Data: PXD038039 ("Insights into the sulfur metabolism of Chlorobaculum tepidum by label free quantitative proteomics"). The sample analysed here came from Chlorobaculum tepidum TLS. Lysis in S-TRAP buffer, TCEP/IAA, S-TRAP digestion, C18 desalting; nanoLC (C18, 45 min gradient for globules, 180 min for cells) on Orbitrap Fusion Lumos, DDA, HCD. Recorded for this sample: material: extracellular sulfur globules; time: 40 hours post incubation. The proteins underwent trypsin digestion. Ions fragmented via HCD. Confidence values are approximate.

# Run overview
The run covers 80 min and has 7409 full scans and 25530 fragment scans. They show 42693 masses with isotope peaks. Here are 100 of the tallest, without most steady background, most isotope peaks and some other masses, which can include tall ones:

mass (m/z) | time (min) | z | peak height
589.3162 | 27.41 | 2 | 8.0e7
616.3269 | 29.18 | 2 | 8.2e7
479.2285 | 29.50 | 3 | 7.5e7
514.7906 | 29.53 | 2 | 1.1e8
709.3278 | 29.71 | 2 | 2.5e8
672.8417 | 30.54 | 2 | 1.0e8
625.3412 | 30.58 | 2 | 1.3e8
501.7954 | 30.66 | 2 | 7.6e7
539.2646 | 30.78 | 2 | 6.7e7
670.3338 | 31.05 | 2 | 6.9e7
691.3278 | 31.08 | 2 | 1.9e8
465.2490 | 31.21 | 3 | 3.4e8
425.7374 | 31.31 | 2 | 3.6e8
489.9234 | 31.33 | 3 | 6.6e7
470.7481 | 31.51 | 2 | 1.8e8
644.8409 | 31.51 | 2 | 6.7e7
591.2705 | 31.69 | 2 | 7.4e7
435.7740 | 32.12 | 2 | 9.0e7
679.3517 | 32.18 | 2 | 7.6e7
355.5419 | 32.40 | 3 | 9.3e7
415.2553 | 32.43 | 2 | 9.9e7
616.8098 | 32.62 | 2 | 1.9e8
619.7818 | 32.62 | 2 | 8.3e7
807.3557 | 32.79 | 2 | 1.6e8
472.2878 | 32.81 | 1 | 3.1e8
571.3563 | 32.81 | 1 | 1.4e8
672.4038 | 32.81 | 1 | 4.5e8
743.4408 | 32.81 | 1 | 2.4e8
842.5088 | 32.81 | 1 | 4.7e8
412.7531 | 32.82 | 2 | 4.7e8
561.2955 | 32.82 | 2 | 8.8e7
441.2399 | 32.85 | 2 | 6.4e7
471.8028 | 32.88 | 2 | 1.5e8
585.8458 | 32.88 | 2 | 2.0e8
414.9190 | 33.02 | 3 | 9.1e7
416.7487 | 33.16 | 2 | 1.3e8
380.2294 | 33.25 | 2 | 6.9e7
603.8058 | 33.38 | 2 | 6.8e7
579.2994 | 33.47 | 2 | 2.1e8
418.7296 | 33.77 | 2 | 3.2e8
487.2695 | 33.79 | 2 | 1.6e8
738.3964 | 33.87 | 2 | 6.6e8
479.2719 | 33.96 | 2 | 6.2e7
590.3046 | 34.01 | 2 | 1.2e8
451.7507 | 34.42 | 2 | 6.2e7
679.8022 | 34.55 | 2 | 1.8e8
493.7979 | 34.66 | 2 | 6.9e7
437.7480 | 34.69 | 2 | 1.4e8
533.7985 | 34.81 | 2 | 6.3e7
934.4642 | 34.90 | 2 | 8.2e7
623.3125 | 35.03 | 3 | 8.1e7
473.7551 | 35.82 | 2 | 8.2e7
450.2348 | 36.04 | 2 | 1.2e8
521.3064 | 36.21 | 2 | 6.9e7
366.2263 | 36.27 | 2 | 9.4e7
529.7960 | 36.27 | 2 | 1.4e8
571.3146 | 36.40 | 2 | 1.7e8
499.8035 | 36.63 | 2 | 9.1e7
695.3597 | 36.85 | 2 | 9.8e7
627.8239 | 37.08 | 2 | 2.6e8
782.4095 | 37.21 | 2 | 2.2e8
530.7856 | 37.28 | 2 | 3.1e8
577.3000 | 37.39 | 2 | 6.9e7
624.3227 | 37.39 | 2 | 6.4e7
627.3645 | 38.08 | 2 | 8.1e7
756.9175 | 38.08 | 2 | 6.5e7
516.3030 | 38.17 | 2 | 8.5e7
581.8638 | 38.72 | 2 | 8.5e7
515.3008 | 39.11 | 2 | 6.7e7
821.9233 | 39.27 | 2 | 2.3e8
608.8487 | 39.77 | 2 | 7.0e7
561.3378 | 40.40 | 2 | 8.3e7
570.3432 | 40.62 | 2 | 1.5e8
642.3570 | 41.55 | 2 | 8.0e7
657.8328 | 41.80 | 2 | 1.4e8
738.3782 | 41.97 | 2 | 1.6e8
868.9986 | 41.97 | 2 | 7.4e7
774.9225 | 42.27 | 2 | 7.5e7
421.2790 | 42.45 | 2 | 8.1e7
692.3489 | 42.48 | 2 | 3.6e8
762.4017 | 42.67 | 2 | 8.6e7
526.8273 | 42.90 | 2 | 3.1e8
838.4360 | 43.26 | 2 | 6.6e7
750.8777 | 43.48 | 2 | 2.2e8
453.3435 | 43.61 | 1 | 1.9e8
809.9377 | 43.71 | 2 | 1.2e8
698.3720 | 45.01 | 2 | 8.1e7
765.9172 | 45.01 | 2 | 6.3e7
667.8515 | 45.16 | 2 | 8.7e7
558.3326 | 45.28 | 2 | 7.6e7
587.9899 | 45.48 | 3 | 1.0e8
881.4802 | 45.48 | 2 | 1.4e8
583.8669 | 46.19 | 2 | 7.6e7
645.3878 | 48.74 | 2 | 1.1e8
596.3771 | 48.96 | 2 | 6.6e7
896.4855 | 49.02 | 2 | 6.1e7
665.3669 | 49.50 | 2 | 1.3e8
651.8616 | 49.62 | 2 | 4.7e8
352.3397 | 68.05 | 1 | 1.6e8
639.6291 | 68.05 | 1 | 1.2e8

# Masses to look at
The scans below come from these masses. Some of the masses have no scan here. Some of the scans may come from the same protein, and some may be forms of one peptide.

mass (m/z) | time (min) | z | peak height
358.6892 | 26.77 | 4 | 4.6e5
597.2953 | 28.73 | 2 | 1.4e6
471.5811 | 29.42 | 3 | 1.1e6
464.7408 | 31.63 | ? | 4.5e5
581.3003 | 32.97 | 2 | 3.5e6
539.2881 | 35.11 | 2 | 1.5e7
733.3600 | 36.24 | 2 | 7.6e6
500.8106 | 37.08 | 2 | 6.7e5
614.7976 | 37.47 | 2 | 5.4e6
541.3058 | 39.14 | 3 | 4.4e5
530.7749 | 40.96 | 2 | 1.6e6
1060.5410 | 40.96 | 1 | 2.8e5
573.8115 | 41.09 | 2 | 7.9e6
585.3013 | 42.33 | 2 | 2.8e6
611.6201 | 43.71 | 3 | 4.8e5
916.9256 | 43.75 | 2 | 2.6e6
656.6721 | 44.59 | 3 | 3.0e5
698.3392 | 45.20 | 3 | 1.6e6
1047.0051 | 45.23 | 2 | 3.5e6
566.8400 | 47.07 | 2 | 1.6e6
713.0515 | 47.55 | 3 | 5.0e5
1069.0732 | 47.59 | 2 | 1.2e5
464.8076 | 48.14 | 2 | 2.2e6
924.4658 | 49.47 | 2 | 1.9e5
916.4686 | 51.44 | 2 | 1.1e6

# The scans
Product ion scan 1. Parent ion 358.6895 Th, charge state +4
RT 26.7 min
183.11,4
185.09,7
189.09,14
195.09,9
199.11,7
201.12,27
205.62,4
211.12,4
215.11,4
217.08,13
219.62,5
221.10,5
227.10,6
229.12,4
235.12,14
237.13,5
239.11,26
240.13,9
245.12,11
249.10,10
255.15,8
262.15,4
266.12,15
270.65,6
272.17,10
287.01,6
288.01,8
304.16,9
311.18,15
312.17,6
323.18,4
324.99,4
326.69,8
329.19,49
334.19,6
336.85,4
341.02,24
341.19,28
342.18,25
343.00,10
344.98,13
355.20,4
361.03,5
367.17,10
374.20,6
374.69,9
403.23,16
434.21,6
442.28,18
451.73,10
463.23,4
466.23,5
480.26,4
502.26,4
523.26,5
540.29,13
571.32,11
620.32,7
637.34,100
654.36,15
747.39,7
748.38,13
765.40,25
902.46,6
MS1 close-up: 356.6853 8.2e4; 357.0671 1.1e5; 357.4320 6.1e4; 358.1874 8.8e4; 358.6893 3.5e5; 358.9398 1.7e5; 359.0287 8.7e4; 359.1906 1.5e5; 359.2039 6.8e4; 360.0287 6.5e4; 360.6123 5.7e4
Best match: VTDLTHQPHVER (99%)
Protein: Acetolactate synthase small subunit (ilvN, Q8KER6)
Fragment assignments:
- b2-H2O+, 183.11
- b2+, 201.12
- y4++, 270.65
- y2+, 304.16
- PHV internal, 334.19
- THQ internal, 367.17
- y6-H2O++, 374.20
- y6-NH3++, 374.69
- y3+, 403.23
- y7++, 451.73
- PHVE internal, 463.23
- LTHQ internal, 480.26
- y8++, 502.26
- y4-NH3+, 523.26
- y4+, 540.29
- y5-NH3+, 620.32
- y5+, 637.34
- y6-H2O+, 747.39
- y6-NH3+, 748.38
- y6+, 765.40
- y7+, 902.46

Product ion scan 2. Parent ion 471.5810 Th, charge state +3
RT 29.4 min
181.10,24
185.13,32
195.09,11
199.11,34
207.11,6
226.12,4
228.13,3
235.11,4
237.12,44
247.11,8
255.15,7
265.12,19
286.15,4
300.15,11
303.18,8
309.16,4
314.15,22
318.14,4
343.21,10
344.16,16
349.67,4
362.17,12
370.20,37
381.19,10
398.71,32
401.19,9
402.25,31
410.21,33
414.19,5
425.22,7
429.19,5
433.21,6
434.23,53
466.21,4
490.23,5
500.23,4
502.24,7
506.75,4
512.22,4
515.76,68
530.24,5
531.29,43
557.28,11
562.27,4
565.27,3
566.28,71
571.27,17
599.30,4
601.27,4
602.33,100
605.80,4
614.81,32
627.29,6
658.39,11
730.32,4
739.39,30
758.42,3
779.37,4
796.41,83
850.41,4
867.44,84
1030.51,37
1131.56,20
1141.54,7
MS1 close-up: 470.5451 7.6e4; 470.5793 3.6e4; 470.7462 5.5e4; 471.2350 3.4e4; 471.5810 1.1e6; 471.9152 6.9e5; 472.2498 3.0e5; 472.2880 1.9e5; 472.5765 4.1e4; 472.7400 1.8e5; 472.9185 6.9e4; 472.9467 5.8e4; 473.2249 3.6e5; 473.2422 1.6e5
Best match: ALPTYAGHAEVQR (99%)
Protein: Malonyl-[acyl-carrier protein] O-methyltransferase (bioC, Q8KGB9)
Fragment assignments:
- PT-H2O internal, 181.10
- b2+, 185.13
- GH internal, 195.09
- PT internal, 199.11
- YA-CO internal, 207.11
- VQ internal, 228.13
- YA internal, 235.11
- TY-CO internal, 237.12
- TY-H2O internal, 247.11
- TY internal, 265.12
- y2-NH3+, 286.15
- y2+, 303.18
- PTY-H2O internal, 344.16
- PTY internal, 362.17
- y6++, 370.20
- y7++, 398.71
- y3+, 402.25
- y11+++, 410.21
- y8-H2O++, 425.22
- YAGH internal, 429.19
- PTYA internal, 433.21
- y8++, 434.23
- PTYAG internal, 490.23
- y9-H2O++, 506.75
- y9++, 515.76
- y4+, 531.29
- y10-H2O++, 557.28
- y10++, 566.28
- y5+, 602.33
- y11-H2O++, 605.80
- y11++, 614.81
- PTYAGH internal, 627.29
- y6+, 739.39
- y7-NH3+, 779.37
- y7+, 796.41
- y8-NH3+, 850.41
- y8+, 867.44
- y9+, 1030.51
- y10+, 1131.56

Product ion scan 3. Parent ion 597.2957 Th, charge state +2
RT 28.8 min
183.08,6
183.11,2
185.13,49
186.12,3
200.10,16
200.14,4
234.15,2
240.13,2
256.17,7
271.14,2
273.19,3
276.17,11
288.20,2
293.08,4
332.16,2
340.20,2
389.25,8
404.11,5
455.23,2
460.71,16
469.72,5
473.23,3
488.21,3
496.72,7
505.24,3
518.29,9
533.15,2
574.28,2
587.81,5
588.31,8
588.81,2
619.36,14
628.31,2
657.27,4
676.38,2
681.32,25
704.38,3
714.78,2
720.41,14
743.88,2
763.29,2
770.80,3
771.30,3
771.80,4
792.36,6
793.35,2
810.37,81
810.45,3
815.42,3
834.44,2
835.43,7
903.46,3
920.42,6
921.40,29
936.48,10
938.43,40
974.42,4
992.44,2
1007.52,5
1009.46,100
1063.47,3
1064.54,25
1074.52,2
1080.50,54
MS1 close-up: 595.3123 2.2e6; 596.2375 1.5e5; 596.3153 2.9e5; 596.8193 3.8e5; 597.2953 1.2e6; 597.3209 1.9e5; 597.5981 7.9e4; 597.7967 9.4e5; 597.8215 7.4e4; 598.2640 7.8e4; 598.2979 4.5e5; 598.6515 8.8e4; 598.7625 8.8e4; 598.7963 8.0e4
Best match: IAAQEM[Dioxidation]ELTR (90%)
Protein: Transcriptional regulator (CT1571, Q8KC55)
Fragment assignments:
- b2+, 185.13
- AQ internal, 200.10
- b3+, 256.17
- AAQ internal, 271.14
- y2+, 276.17
- EM[Dioxidation] internal, 293.08
- y5-H2O++, 332.16
- y3+, 389.25
- y7-H2O++, 460.71
- y7++, 469.72
- y8-NH3++, 496.72
- y8++, 505.24
- y4+, 518.29
- y5+, 681.32
- y6-H2O+, 792.36
- y6-NH3+, 793.35
- y6+, 810.37
- y7-H2O+, 920.42
- y7-NH3+, 921.40
- y7+, 938.43
- y8-NH3+, 992.44
- y8+, 1009.46
- y9-NH3+, 1063.47
- y9+, 1080.50

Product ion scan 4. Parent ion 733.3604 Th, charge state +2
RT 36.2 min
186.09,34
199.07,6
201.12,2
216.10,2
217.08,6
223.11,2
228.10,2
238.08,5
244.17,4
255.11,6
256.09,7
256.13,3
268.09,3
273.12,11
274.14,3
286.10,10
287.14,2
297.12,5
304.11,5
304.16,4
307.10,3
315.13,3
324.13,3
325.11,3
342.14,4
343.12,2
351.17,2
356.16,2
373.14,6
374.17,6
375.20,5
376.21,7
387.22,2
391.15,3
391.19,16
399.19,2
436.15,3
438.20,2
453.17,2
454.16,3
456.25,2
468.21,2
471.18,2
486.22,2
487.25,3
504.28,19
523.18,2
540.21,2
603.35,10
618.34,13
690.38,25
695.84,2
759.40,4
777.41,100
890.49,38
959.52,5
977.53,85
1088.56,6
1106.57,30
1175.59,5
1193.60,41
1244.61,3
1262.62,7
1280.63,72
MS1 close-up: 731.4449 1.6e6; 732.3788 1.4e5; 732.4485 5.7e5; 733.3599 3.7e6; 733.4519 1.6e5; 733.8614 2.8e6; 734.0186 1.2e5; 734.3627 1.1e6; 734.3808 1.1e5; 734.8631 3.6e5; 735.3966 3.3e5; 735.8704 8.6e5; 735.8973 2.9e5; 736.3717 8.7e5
Best match: GQSSESISSVLSER (99%)
Protein: Acetyl-coenzyme A synthetase (acsA, Q8KBY0)
Fragment assignments:
- b2+, 186.09
- SE-H2O internal, 199.07
- SI internal, 201.12
- QS internal, 216.10
- SE internal, 217.08
- b3-H2O+, 255.11
- b3-NH3+, 256.09
- SSV-H2O internal, 256.13
- b3+, 273.12
- SSV internal, 274.14
- SSE-H2O internal, 286.10
- y2-NH3+, 287.14
- SSE internal, 304.11
- y2+, 304.16
- b4-H2O+, 342.14
- b4-NH3+, 343.12
- y3-NH3+, 374.17
- ISSV internal, 387.22
- SSES internal, 391.15
- y3+, 391.19
- b5-H2O+, 471.18
- y4-NH3+, 487.25
- y4+, 504.28
- y5+, 603.35
- y6+, 690.38
- y13-H2O++, 695.84
- y7-H2O+, 759.40
- y7+, 777.41
- y8+, 890.49
- y9-H2O+, 959.52
- y9+, 977.53
- y10-H2O+, 1088.56
- y10+, 1106.57
- y11-H2O+, 1175.59
- y11+, 1193.60
- y12-H2O+, 1262.62
- y12+, 1280.63

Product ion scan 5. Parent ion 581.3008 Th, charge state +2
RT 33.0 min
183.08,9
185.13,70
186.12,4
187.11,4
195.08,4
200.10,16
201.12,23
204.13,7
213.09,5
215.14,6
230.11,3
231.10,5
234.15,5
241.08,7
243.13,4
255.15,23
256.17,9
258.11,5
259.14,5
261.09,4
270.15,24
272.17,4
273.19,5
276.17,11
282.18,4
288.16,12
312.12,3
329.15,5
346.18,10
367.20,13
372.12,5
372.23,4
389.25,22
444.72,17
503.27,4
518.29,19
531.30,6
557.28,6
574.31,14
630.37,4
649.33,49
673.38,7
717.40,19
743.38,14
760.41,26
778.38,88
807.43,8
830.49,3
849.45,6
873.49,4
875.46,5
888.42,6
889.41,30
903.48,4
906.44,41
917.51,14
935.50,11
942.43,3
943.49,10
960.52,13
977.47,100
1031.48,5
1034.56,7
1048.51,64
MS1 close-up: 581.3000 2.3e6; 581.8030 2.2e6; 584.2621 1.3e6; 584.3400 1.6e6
Against scan 3, the neutral mass is about 31.99 Da lighter. Shared peaks include that scan's b2+, b3+, y2+, y3+ and y4+. Shifted by that mass: scan 3's y5+ to 649.33, y6+ to 778.38, y7+ to 906.44, y8+ to 977.47, y9+ to 1048.51.
Best match: IAAQEMELTR (99%)
Protein: Transcriptional regulator (CT1571, Q8KC55)
Fragment assignments:
- b2+, 185.13
- AQ internal, 200.10
- LT internal, 215.14
- QE-CO internal, 230.11
- EL internal, 243.13
- b3+, 256.17
- QE internal, 258.11
- y2-NH3+, 259.14
- EM internal, 261.09
- y2+, 276.17
- AQE internal, 329.15
- b4-NH3+, 367.20
- y3-NH3+, 372.23
- y3+, 389.25
- y7-H2O++, 444.72
- y4+, 518.29
- y5+, 649.33
- y6+, 778.38
- y7-H2O+, 888.42
- y7-NH3+, 889.41
- y7+, 906.44
- y8+, 977.47
- y9-NH3+, 1031.48
- y9+, 1048.51

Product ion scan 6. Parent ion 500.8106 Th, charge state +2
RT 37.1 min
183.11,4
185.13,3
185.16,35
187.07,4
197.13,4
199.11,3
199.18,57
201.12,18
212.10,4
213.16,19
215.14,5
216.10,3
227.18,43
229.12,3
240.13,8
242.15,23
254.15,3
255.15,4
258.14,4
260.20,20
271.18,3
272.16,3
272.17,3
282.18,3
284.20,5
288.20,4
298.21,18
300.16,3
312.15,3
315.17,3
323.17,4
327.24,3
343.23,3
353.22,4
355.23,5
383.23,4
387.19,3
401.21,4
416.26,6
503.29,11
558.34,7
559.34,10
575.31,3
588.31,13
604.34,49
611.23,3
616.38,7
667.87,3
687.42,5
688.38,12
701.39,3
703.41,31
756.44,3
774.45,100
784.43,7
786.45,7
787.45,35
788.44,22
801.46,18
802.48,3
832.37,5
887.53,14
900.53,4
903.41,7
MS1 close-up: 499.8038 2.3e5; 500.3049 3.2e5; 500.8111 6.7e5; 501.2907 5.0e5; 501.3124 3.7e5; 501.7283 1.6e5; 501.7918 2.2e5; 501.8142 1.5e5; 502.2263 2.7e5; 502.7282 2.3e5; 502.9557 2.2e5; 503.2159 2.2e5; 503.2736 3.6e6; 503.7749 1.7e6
Best match: ILAVGTSALR (99%)
Protein: Exopolyphosphatase, putative (CT0099, Q8KG69)
Fragment assignments:
- LA internal, 185.13
- a2+, 199.18
- b2+, 227.18
- VGT-H2O internal, 240.13
- SAL-H2O internal, 254.15
- VGT internal, 258.14
- y2-NH3+, 271.18
- SAL internal, 272.16
- LAV internal, 284.20
- y2+, 288.20
- b3+, 298.21
- y6+, 604.34
- y7+, 703.41
- y8-H2O+, 756.44
- y8+, 774.45
- y9+, 887.53

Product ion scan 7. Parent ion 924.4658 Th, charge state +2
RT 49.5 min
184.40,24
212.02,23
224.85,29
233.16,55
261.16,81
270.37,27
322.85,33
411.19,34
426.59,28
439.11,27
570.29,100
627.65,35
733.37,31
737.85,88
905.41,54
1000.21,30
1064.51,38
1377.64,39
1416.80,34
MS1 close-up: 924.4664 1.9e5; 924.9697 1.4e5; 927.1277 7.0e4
Best match: IFLPPTDSPFYP[Oxidation]YFK (40%) / other (60%)
Protein: Transcriptional regulator (CT1571, Q8KC55), if the peptide is right
Fragment assignments:
- a2+, 233.16
- b2+, 261.16
- PPTD internal, 411.19
- y4+, 570.29
- y12++, 737.85
- y8+, 1064.51
- y11+, 1377.64

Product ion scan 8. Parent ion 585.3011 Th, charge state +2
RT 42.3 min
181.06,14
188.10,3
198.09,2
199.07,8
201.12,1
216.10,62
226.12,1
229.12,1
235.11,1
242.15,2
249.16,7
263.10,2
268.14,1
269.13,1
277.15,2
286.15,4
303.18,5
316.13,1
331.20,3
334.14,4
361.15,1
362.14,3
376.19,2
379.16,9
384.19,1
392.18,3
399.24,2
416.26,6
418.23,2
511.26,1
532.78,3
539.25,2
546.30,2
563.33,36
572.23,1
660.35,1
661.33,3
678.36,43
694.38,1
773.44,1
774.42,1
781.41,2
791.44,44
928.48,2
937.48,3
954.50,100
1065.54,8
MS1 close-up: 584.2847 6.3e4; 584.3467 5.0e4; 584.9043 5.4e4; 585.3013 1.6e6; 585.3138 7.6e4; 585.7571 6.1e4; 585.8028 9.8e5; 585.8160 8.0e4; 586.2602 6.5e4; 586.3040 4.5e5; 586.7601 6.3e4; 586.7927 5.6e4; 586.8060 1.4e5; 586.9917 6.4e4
Best match: SQYLDFLQR (99%)
Protein: Malonyl-[acyl-carrier protein] O-methyltransferase (bioC, Q8KGB9)
Fragment assignments:
- a2+, 188.10
- b2-H2O+, 198.09
- b2-NH3+, 199.07
- LD-CO internal, 201.12
- b2+, 216.10
- LD internal, 229.12
- DF-CO internal, 235.11
- LQ internal, 242.15
- YL-CO internal, 249.16
- DF internal, 263.10
- YL internal, 277.15
- y2-NH3+, 286.15
- y2+, 303.18
- b3-H2O+, 361.15
- b3-NH3+, 362.14
- LDF internal, 376.19
- b3+, 379.16
- YLD internal, 392.18
- y3-NH3+, 399.24
- y3+, 416.26
- y8-H2O++, 532.78
- YLDF internal, 539.25
- y4-NH3+, 546.30
- y4+, 563.33
- y5-H2O+, 660.35
- y5-NH3+, 661.33
- y5+, 678.36
- y6-NH3+, 774.42
- y6+, 791.44
- y7-NH3+, 937.48
- y7+, 954.50
- y8-NH3+, 1065.54

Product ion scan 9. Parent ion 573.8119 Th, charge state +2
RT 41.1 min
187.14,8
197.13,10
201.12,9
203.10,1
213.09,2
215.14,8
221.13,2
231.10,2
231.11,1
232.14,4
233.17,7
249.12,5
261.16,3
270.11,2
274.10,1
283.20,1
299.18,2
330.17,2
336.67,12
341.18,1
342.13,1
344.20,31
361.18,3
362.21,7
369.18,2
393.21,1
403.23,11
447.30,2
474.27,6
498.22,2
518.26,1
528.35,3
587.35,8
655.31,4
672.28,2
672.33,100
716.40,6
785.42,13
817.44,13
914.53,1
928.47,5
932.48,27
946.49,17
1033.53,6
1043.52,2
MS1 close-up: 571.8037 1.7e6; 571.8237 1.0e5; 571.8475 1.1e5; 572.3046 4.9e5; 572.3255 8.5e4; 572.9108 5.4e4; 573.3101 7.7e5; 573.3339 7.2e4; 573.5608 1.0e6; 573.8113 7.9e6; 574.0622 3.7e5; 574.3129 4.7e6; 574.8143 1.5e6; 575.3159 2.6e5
Best match: LTFLPGDVER (99%)
Protein: Malonyl-[acyl-carrier protein] O-methyltransferase (bioC, Q8KGB9)
Fragment assignments:
- a2+, 187.14
- b2-H2O+, 197.13
- b2+, 215.14
- TF-CO internal, 221.13
- TF-H2O internal, 231.11
- FL-CO internal, 233.17
- TF internal, 249.12
- FL internal, 261.16
- PGD internal, 270.11
- y6++, 336.67
- b3-H2O+, 344.20
- b3+, 362.21
- PGDV internal, 369.18
- y7++, 393.21
- y3+, 403.23
- PGDVE internal, 498.22
- y4+, 518.26
- y6-NH3+, 655.31
- y6+, 672.33
- y7+, 785.42
- y8+, 932.48
- y9+, 1033.53
Likely interfering peptide: SLETEILEGR [z=2] - b2+ 201.12, y2+ 232.14, b3+ 330.17, y3+ 361.18, y4+ 474.27, y5+ 587.35, y6+ 716.40, y7+ 817.44, y8+ 946.49

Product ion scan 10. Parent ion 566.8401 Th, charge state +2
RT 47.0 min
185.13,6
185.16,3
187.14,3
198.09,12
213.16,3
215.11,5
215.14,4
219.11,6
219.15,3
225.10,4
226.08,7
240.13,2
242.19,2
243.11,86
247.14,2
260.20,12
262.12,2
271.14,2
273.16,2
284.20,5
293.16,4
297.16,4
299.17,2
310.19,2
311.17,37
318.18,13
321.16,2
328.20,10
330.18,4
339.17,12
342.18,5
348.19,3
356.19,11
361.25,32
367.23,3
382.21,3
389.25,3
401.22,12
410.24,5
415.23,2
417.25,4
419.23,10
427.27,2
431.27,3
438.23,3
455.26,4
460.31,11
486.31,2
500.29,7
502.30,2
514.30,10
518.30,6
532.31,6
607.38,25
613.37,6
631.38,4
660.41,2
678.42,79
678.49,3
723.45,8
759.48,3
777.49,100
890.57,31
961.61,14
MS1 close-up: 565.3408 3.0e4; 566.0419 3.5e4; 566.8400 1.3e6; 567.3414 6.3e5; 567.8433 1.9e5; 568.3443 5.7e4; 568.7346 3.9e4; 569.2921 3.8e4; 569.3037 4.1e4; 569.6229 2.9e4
Best match: GNALVAFVTLK (99%)
Protein: Acetyl-coenzyme A synthetase (acsA, Q8KBY0)
Fragment assignments:
- AL internal, 185.13
- LV-CO internal, 185.16
- TL-CO internal, 187.14
- LV internal, 213.16
- a3+, 215.11
- TL internal, 215.14
- AF internal, 219.11
- FV-CO internal, 219.15
- b3-H2O+, 225.10
- b3-NH3+, 226.08
- y2-H2O+, 242.19
- b3+, 243.11
- FV internal, 247.14
- y2+, 260.20
- ALV internal, 284.20
- NAL internal, 299.17
- VAF internal, 318.18
- a4+, 328.20
- FVT-H2O internal, 330.18
- b4-NH3+, 339.17
- FVT internal, 348.19
- b4+, 356.19
- y3+, 361.25
- VAFV internal, 417.25
- AFVT internal, 419.23
- a5+, 427.27
- LVAF internal, 431.27
- b5-NH3+, 438.23
- b5+, 455.26
- y4+, 460.31
- y5+, 607.38
- y6-H2O+, 660.41
- y6+, 678.42
- y7-H2O+, 759.48
- y7+, 777.49
- y8+, 890.57
- y9+, 961.61

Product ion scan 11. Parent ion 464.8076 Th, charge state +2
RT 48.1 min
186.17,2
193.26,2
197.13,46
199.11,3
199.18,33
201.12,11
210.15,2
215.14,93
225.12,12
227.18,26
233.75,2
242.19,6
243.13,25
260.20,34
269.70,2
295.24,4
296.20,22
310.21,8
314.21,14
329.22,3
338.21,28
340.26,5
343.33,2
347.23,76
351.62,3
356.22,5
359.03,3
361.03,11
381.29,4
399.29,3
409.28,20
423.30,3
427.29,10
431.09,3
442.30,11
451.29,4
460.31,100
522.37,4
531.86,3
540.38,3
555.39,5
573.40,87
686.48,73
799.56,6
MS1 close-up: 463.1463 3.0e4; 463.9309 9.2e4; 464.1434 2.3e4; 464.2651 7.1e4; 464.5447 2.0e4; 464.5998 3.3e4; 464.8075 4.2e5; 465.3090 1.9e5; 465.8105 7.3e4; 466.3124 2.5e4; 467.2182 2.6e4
Best match: ELLLLSLK (99%)
Protein: Acetolactate synthase small subunit (ilvN, Q8KER6)
Fragment assignments:
- LL-CO internal, 199.18
- LS internal, 201.12
- a2+, 215.14
- b2-H2O+, 225.12
- LL internal, 227.18
- y2-H2O+, 242.19
- b2+, 243.13
- y2+, 260.20
- LLS-H2O internal, 296.20
- LLS internal, 314.21
- y3-H2O+, 329.22
- b3-H2O+, 338.21
- LLL internal, 340.26
- y3+, 347.23
- b3+, 356.22
- LLLS internal, 427.29
- y4-H2O+, 442.30
- b4-H2O+, 451.29
- y4+, 460.31
- y5-H2O+, 555.39
- y5+, 573.40
- y6+, 686.48
- y7+, 799.56

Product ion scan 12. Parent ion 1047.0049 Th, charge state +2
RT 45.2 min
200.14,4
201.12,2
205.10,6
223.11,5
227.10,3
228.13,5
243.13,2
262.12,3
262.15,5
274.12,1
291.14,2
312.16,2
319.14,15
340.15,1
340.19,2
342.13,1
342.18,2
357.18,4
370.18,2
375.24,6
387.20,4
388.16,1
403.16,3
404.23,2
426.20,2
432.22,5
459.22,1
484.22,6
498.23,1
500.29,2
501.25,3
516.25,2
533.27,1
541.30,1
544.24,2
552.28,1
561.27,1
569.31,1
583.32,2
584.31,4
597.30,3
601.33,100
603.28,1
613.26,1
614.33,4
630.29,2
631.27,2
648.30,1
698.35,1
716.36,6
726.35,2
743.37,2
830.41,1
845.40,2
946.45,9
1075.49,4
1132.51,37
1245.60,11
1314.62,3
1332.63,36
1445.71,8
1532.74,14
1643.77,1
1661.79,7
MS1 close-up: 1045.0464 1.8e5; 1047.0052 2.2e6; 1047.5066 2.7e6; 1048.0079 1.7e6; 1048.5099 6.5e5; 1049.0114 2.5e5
Best match: GFNLESISIGETEDPEISR (99%)
Protein: Acetolactate synthase small subunit (ilvN, Q8KER6)
Fragment assignments:
- NL-CO internal, 200.14
- SI internal, 201.12
- b2+, 205.10
- PE internal, 227.10
- NL internal, 228.13
- LE internal, 243.13
- FN internal, 262.12
- y2+, 262.15
- a3+, 291.14
- b3+, 319.14
- PEI internal, 340.19
- EDP internal, 342.13
- NLE internal, 357.18
- y3+, 375.24
- a4+, 404.23
- b4+, 432.22
- a5+, 533.27
- b5-NH3+, 544.24
- b5+, 561.27
- y5-H2O+, 583.32
- y5-NH3+, 584.31
- y5+, 601.33
- b6-H2O+, 630.29
- b6-NH3+, 631.27
- b6+, 648.30
- y6+, 716.36
- b7-H2O+, 743.37
- b8-H2O+, 830.41
- y7+, 845.40
- y8+, 946.45
- y9+, 1075.49
- y10+, 1132.51
- y11+, 1245.60
- y12-H2O+, 1314.62
- y12+, 1332.63
- y13+, 1445.71
- y14+, 1532.74
- y15-H2O+, 1643.77
- y15+, 1661.79

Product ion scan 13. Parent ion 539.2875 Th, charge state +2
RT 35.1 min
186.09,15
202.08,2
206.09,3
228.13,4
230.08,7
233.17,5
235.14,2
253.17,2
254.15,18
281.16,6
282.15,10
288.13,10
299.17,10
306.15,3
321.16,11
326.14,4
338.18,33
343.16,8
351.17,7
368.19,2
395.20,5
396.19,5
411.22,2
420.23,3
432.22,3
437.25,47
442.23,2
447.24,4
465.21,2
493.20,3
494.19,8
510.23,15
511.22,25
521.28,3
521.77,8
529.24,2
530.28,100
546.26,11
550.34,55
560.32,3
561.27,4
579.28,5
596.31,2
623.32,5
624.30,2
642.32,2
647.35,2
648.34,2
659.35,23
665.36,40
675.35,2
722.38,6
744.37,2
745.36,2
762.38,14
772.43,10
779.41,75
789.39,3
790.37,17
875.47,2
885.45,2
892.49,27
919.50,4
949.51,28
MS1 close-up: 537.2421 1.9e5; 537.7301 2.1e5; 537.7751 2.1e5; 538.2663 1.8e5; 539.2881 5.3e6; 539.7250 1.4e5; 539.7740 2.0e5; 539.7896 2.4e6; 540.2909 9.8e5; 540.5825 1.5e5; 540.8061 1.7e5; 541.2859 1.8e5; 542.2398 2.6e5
Best match: QGINDIVYR (99%)
Protein: Transcriptional regulator (CT1571, Q8KC55)
Fragment assignments:
- b2+, 186.09
- ND-CO internal, 202.08
- IN internal, 228.13
- ND internal, 230.08
- b3-H2O+, 281.16
- b3-NH3+, 282.15
- b3+, 299.17
- y2-NH3+, 321.16
- y2+, 338.18
- IND internal, 343.16
- b4-H2O+, 395.20
- b4-NH3+, 396.19
- y3-NH3+, 420.23
- y3+, 437.25
- NDIV internal, 442.23
- b5-H2O+, 510.23
- b5-NH3+, 511.22
- precursor-H2O++, 530.28
- y4+, 550.34
- b6-H2O+, 623.32
- b6-NH3+, 624.30
- y5-H2O+, 647.35
- y5-NH3+, 648.34
- y5+, 665.36
- b7-H2O+, 722.38
- y6-NH3+, 762.38
- y6+, 779.41
- y7-NH3+, 875.47
- b8-H2O+, 885.45
- y7+, 892.49
- y8+, 949.51

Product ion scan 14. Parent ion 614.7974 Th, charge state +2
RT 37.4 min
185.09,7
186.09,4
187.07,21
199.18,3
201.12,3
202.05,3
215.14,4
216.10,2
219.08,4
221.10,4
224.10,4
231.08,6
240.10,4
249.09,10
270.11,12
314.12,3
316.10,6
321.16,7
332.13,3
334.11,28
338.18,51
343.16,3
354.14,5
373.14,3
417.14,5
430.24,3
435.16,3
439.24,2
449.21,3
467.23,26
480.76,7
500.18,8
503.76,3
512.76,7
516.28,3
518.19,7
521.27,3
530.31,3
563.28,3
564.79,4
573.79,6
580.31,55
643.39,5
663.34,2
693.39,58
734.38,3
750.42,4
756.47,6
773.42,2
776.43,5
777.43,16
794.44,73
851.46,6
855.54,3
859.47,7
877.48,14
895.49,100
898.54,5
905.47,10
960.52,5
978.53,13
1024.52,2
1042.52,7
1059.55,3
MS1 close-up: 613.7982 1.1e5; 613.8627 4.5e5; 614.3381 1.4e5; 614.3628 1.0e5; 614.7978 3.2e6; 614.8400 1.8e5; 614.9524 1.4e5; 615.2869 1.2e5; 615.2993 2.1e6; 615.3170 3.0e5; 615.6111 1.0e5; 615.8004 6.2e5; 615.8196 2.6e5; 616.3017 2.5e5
Best match: DAM[Oxidation]TTLLEYR (99%)
Protein: Transcriptional regulator (CT1571, Q8KC55)
Fragment assignments:
- b2+, 187.07
- TL internal, 215.14
- AM[Oxidation] internal, 219.08
- M[Oxidation]T-CO internal, 221.10
- M[Oxidation]T-H2O internal, 231.08
- M[Oxidation]T internal, 249.09
- b3-CH4SO+, 270.11
- b3-H2O+, 316.10
- y2-NH3+, 321.16
- b3+, 334.11
- y2+, 338.18
- b4-H2O+, 417.14
- b4+, 435.16
- y7-H2O++, 439.24
- y3-H2O+, 449.21
- y3+, 467.23
- y8-H2O++, 512.76
- b5-H2O+, 518.19
- y4-NH3+, 563.28
- y4+, 580.31
- y5+, 693.39
- y6-H2O+, 776.43
- y6+, 794.44
- y7-H2O+, 877.48
- y7+, 895.49
- y8-CH4SO+, 978.53
- y8-H2O+, 1024.52
- y8+, 1042.52

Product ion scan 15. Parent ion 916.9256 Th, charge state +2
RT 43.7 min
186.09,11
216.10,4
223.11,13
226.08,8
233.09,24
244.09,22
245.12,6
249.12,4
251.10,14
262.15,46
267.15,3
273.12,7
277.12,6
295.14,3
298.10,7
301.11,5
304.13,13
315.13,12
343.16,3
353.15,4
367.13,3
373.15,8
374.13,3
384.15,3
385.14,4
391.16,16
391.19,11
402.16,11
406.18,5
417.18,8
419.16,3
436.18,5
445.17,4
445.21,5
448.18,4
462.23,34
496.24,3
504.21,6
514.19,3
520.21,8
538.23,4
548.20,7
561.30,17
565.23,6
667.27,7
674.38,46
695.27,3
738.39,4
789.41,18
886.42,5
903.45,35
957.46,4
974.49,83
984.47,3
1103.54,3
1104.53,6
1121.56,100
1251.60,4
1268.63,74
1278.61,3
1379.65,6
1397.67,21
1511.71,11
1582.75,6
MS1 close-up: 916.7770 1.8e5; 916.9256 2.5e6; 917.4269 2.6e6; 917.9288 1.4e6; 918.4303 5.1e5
Best match: YSANEFFANDLVAESR (99%)
Protein: Malonyl-[acyl-carrier protein] O-methyltransferase (bioC, Q8KGB9)
Fragment assignments:
- AN internal, 186.09
- NE-CO internal, 216.10
- a2+, 223.11
- NE-H2O internal, 226.08
- b2-H2O+, 233.09
- NE internal, 244.09
- y2-NH3+, 245.12
- EF-CO internal, 249.12
- b2+, 251.10
- y2+, 262.15
- FF-CO internal, 267.15
- SAN internal, 273.12
- EF internal, 277.12
- FF internal, 295.14
- AND internal, 301.11
- b3-H2O+, 304.13
- ANE internal, 315.13
- NDL internal, 343.16
- NEF-H2O internal, 373.15
- NEF internal, 391.16
- y3+, 391.19
- SANE internal, 402.16
- b4-NH3+, 419.16
- b4+, 436.18
- y4-NH3+, 445.21
- FAND internal, 448.18
- y4+, 462.23
- NEFF internal, 538.23
- b5-NH3+, 548.20
- y5+, 561.30
- b5+, 565.23
- y6+, 674.38
- b6-NH3+, 695.27
- y7+, 789.41
- y8-NH3+, 886.42
- y8+, 903.45
- y9-NH3+, 957.46
- y9+, 974.49
- y10-H2O+, 1103.54
- y10-NH3+, 1104.53
- y10+, 1121.56
- y11-NH3+, 1251.60
- y11+, 1268.63
- y12-H2O+, 1379.65
- y12+, 1397.67
- y13+, 1511.71
- y14+, 1582.75

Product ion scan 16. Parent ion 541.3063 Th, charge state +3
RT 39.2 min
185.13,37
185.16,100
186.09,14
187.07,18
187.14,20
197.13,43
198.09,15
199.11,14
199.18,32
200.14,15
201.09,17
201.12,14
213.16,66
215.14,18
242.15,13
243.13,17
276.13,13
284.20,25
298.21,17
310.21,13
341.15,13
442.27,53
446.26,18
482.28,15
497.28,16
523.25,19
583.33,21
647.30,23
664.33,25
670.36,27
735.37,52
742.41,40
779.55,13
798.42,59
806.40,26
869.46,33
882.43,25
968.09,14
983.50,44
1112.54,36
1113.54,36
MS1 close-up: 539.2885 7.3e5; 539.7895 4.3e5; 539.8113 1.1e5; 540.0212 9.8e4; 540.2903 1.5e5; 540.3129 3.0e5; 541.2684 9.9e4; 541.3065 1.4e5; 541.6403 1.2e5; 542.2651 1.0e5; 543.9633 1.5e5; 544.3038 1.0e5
Best match: LVALIENAGASTHLGR (99%)
Protein: Malonyl-[acyl-carrier protein] O-methyltransferase (bioC, Q8KGB9)
Fragment assignments:
- a2+, 185.16
- b2+, 213.16
- b3+, 284.20
- ALI internal, 298.21
- y4+, 482.28
- y5+, 583.33
- y6+, 670.36
- y8+, 798.42
- y9+, 869.46
- y10+, 983.50
- y11+, 1112.54
- y11+ M+1, 1113.54

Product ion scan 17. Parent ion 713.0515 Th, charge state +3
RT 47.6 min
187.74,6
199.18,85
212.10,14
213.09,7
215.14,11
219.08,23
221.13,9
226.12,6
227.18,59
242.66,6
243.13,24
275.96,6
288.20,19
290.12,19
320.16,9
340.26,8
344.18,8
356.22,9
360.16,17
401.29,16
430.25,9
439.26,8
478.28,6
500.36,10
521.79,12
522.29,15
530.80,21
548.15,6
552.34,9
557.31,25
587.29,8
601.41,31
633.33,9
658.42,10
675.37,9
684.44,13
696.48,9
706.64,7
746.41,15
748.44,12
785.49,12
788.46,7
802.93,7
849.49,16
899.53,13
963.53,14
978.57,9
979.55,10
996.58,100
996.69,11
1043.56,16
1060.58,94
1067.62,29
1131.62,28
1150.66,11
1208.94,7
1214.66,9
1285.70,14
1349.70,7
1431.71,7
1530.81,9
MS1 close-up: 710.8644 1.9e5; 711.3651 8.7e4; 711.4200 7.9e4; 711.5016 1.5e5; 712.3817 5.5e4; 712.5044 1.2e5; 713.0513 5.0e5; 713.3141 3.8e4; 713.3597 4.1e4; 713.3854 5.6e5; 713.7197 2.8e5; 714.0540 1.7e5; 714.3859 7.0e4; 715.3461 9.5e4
Best match: IIIETFAAM[Oxidation]APNTM[Oxidation]TVLLR (99%)
Protein: Transcriptional regulator (CT1571, Q8KC55)
Fragment assignments:
- a2+, 199.18
- PN internal, 212.10
- IE-CO internal, 215.14
- AM[Oxidation] internal, 219.08
- b2+, 227.18
- IE internal, 243.13
- y2+, 288.20
- AAM[Oxidation] internal, 290.12
- TFA internal, 320.16
- b3+, 340.26
- IET internal, 344.18
- IIE internal, 356.22
- y3+, 401.29
- y4+, 500.36
- y9-H2O++, 521.79
- y9-NH3++, 522.29
- y9++, 530.80
- b5-H2O+, 552.34
- y10-H2O++, 557.31
- y5+, 601.41
- y6-CH4SO+, 684.44
- y6+, 748.44
- y7-CH4SO+, 785.49
- b7+, 788.46
- y7+, 849.49
- y8-CH4SO+, 899.53
- y8+, 963.53
- y9-CH4SO+, 996.58
- y9-NH3+, 1043.56
- y9+, 1060.58
- y10-CH4SO+, 1067.62
- y10+, 1131.62
- y11-CH4SO+, 1214.66
- y12-CH4SO+, 1285.70
- y12+, 1349.70

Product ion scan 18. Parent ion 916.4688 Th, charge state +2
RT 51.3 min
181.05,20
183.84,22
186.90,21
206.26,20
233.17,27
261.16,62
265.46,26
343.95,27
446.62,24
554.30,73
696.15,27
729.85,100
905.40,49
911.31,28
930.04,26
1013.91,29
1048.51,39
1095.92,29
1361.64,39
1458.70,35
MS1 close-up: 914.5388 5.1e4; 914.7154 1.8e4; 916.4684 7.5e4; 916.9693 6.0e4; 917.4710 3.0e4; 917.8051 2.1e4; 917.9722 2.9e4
Best match: IFLPPTDSPFYPYFK (90%)
Protein: Transcriptional regulator (CT1571, Q8KC55)
Fragment assignments:
- a2+, 233.17
- b2+, 261.16
- y4+, 554.30
- y12++, 729.85
- y8+, 1048.51
- y11+, 1361.64
- y12+, 1458.70

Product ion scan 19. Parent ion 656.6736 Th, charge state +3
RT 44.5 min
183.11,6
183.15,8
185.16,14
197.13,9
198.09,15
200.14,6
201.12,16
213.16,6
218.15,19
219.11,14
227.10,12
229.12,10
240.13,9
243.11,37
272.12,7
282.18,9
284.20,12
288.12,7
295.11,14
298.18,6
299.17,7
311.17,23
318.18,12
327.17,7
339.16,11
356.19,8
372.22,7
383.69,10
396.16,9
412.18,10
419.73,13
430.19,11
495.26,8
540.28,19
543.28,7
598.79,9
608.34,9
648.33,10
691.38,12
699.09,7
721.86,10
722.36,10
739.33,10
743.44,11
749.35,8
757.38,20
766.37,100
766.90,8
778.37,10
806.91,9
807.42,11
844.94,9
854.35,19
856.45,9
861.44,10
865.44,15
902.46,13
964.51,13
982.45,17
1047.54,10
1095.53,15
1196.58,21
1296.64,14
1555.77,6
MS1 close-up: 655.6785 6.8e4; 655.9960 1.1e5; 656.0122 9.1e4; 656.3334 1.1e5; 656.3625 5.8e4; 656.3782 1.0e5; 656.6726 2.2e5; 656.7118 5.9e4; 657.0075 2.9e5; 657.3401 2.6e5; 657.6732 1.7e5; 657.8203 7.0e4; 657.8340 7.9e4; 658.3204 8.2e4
Against scan 10, this peptide measures about 835.33 Da heavier. Recurring here: that scan's b3+ and b4+. Moved by the same mass: scan 10's y2+ to 1095.53 (y10+ here), y3+ to 1196.58 (y11+ here).
Best match: GNALVAFVTLKDGYEGDAK (99%)
Protein: Acetyl-coenzyme A synthetase (acsA, Q8KBY0)
Fragment assignments:
- y2-H2O+, 200.14
- y2-NH3+, 201.12
- y2+, 218.15
- b3+, 243.11
- ALV internal, 284.20
- NAL internal, 299.17
- VAF internal, 318.18
- b4-NH3+, 339.16
- b4+, 356.19
- y11++, 598.79
- y12++, 648.33
- y13++, 721.86
- y7+, 739.33
- y14++, 757.38
- y15++, 806.91
- y15++ M+1, 807.42
- y8+, 854.35
- b9-NH3+, 856.45
- y9+, 982.45
- y10+, 1095.53
- y11+, 1196.58

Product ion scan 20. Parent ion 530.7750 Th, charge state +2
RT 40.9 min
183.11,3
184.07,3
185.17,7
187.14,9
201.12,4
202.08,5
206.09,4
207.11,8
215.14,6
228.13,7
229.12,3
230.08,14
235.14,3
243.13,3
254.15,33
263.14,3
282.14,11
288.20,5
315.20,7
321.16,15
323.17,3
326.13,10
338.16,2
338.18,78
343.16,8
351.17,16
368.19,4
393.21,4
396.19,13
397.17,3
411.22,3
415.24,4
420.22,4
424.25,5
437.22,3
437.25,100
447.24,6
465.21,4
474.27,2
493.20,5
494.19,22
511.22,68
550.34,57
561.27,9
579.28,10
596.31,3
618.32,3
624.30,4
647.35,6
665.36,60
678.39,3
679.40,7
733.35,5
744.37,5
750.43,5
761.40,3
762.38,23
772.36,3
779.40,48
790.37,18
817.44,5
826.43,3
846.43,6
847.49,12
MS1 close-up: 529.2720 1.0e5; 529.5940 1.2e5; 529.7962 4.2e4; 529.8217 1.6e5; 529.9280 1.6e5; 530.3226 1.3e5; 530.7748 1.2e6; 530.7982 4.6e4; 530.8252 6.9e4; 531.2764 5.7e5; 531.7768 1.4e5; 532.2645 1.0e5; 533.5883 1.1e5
Compared with scan 13, the neutral mass is about 17.03 Da lighter. The peaks in common include that scan's y2+, y3+, y4+, y5+ and y6+. Moved by the same mass: scan 13's b3+ to 282.14.
Best match: [Gln->pyro-Glu]-QGINDIVYR (99%)
Protein: Transcriptional regulator (CT1571, Q8KC55)
Fragment assignments:
- DI-CO internal, 201.12
- ND-CO internal, 202.08
- IN internal, 228.13
- DI internal, 229.12
- ND internal, 230.08
- VY-CO internal, 235.14
- a3+, 254.15
- VY internal, 263.14
- b3+, 282.14
- y2-NH3+, 321.16
- y2+, 338.18
- IND internal, 343.16
- a4+, 368.19
- b4+, 396.19
- y3-NH3+, 420.22
- y3+, 437.25
- b5-H2O+, 493.20
- b5-NH3+, 494.19
- b5+, 511.22
- y4+, 550.34
- a6+, 596.31
- b6+, 624.30
- y5-H2O+, 647.35
- y5+, 665.36
- y6-H2O+, 761.40
- y6-NH3+, 762.38
- y6+, 779.40

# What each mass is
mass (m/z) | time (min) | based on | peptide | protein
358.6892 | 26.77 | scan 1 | VTDLTHQPHVER | ilvN
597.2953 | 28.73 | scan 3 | IAAQEM[Dioxidation]ELTR | Transcriptional regulator (Q8KC55)
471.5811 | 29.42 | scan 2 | ALPTYAGHAEVQR | bioC
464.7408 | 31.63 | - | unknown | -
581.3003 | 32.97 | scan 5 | IAAQEMELTR | Transcriptional regulator (Q8KC55)
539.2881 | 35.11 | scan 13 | QGINDIVYR | Transcriptional regulator (Q8KC55)
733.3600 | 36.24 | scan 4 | GQSSESISSVLSER | acsA
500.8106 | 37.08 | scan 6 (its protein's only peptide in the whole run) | ILAVGTSALR | Exopolyphosphatase, putative (Q8KG69) (rests on one peptide)
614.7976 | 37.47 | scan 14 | DAM[Oxidation]TTLLEYR | Transcriptional regulator (Q8KC55)
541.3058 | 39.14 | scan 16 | LVALIENAGASTHLGR | bioC
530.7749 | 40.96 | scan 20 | [Gln->pyro-Glu]-QGINDIVYR | Transcriptional regulator (Q8KC55)
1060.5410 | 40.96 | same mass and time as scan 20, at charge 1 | [Gln->pyro-Glu]-QGINDIVYR | Transcriptional regulator (Q8KC55)
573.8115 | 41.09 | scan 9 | LTFLPGDVER | bioC
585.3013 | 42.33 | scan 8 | SQYLDFLQR | bioC
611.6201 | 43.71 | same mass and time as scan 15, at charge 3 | YSANEFFANDLVAESR | bioC
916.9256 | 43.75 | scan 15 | YSANEFFANDLVAESR | bioC
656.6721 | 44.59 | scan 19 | GNALVAFVTLKDGYEGDAK | acsA
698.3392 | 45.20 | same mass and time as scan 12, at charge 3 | GFNLESISIGETEDPEISR | ilvN
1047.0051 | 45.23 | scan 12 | GFNLESISIGETEDPEISR | ilvN
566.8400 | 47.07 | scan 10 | GNALVAFVTLK | acsA
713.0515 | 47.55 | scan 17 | IIIETFAAM[Oxidation]APNTM[Oxidation]TVLLR | Transcriptional regulator (Q8KC55)
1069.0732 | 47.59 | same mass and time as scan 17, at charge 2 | IIIETFAAM[Oxidation]APNTM[Oxidation]TVLLR | Transcriptional regulator (Q8KC55)
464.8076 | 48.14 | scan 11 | ELLLLSLK | ilvN
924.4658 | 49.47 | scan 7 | IFLPPTDSPFYP[Oxidation]YFK (only a guess) | Transcriptional regulator (Q8KC55), if the peptide is right
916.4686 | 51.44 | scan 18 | IFLPPTDSPFYPYFK | Transcriptional regulator (Q8KC55)

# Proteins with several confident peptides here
- Scans 1, 11 and 12: 3 peptides of Acetolactate synthase small subunit (ilvN, Q8KER6). These scans cover residues 27-45 and 73-92 of its 159 residues.
- Scans 2, 8, 9, 15 and 16: 5 peptides of Malonyl-[acyl-carrier protein] O-methyltransferase (bioC, Q8KGB9). These scans cover residues 17-29, 35-50, 69-84, 99-108 and 225-233 of its 260 residues.
- Scans 3, 5, 13, 14, 17, 18 and 20: 5 peptides of Transcriptional regulator (CT1571, Q8KC55). These scans cover residues 94-102, 121-139, 144-153, 193-207 and 270-279 of its 412 residues. Scan 7 may belong here too.
- Scans 4, 10 and 19: 3 peptides of Acetyl-coenzyme A synthetase (acsA, Q8KBY0). These scans cover residues 8-21 and 568-586 of its 659 residues.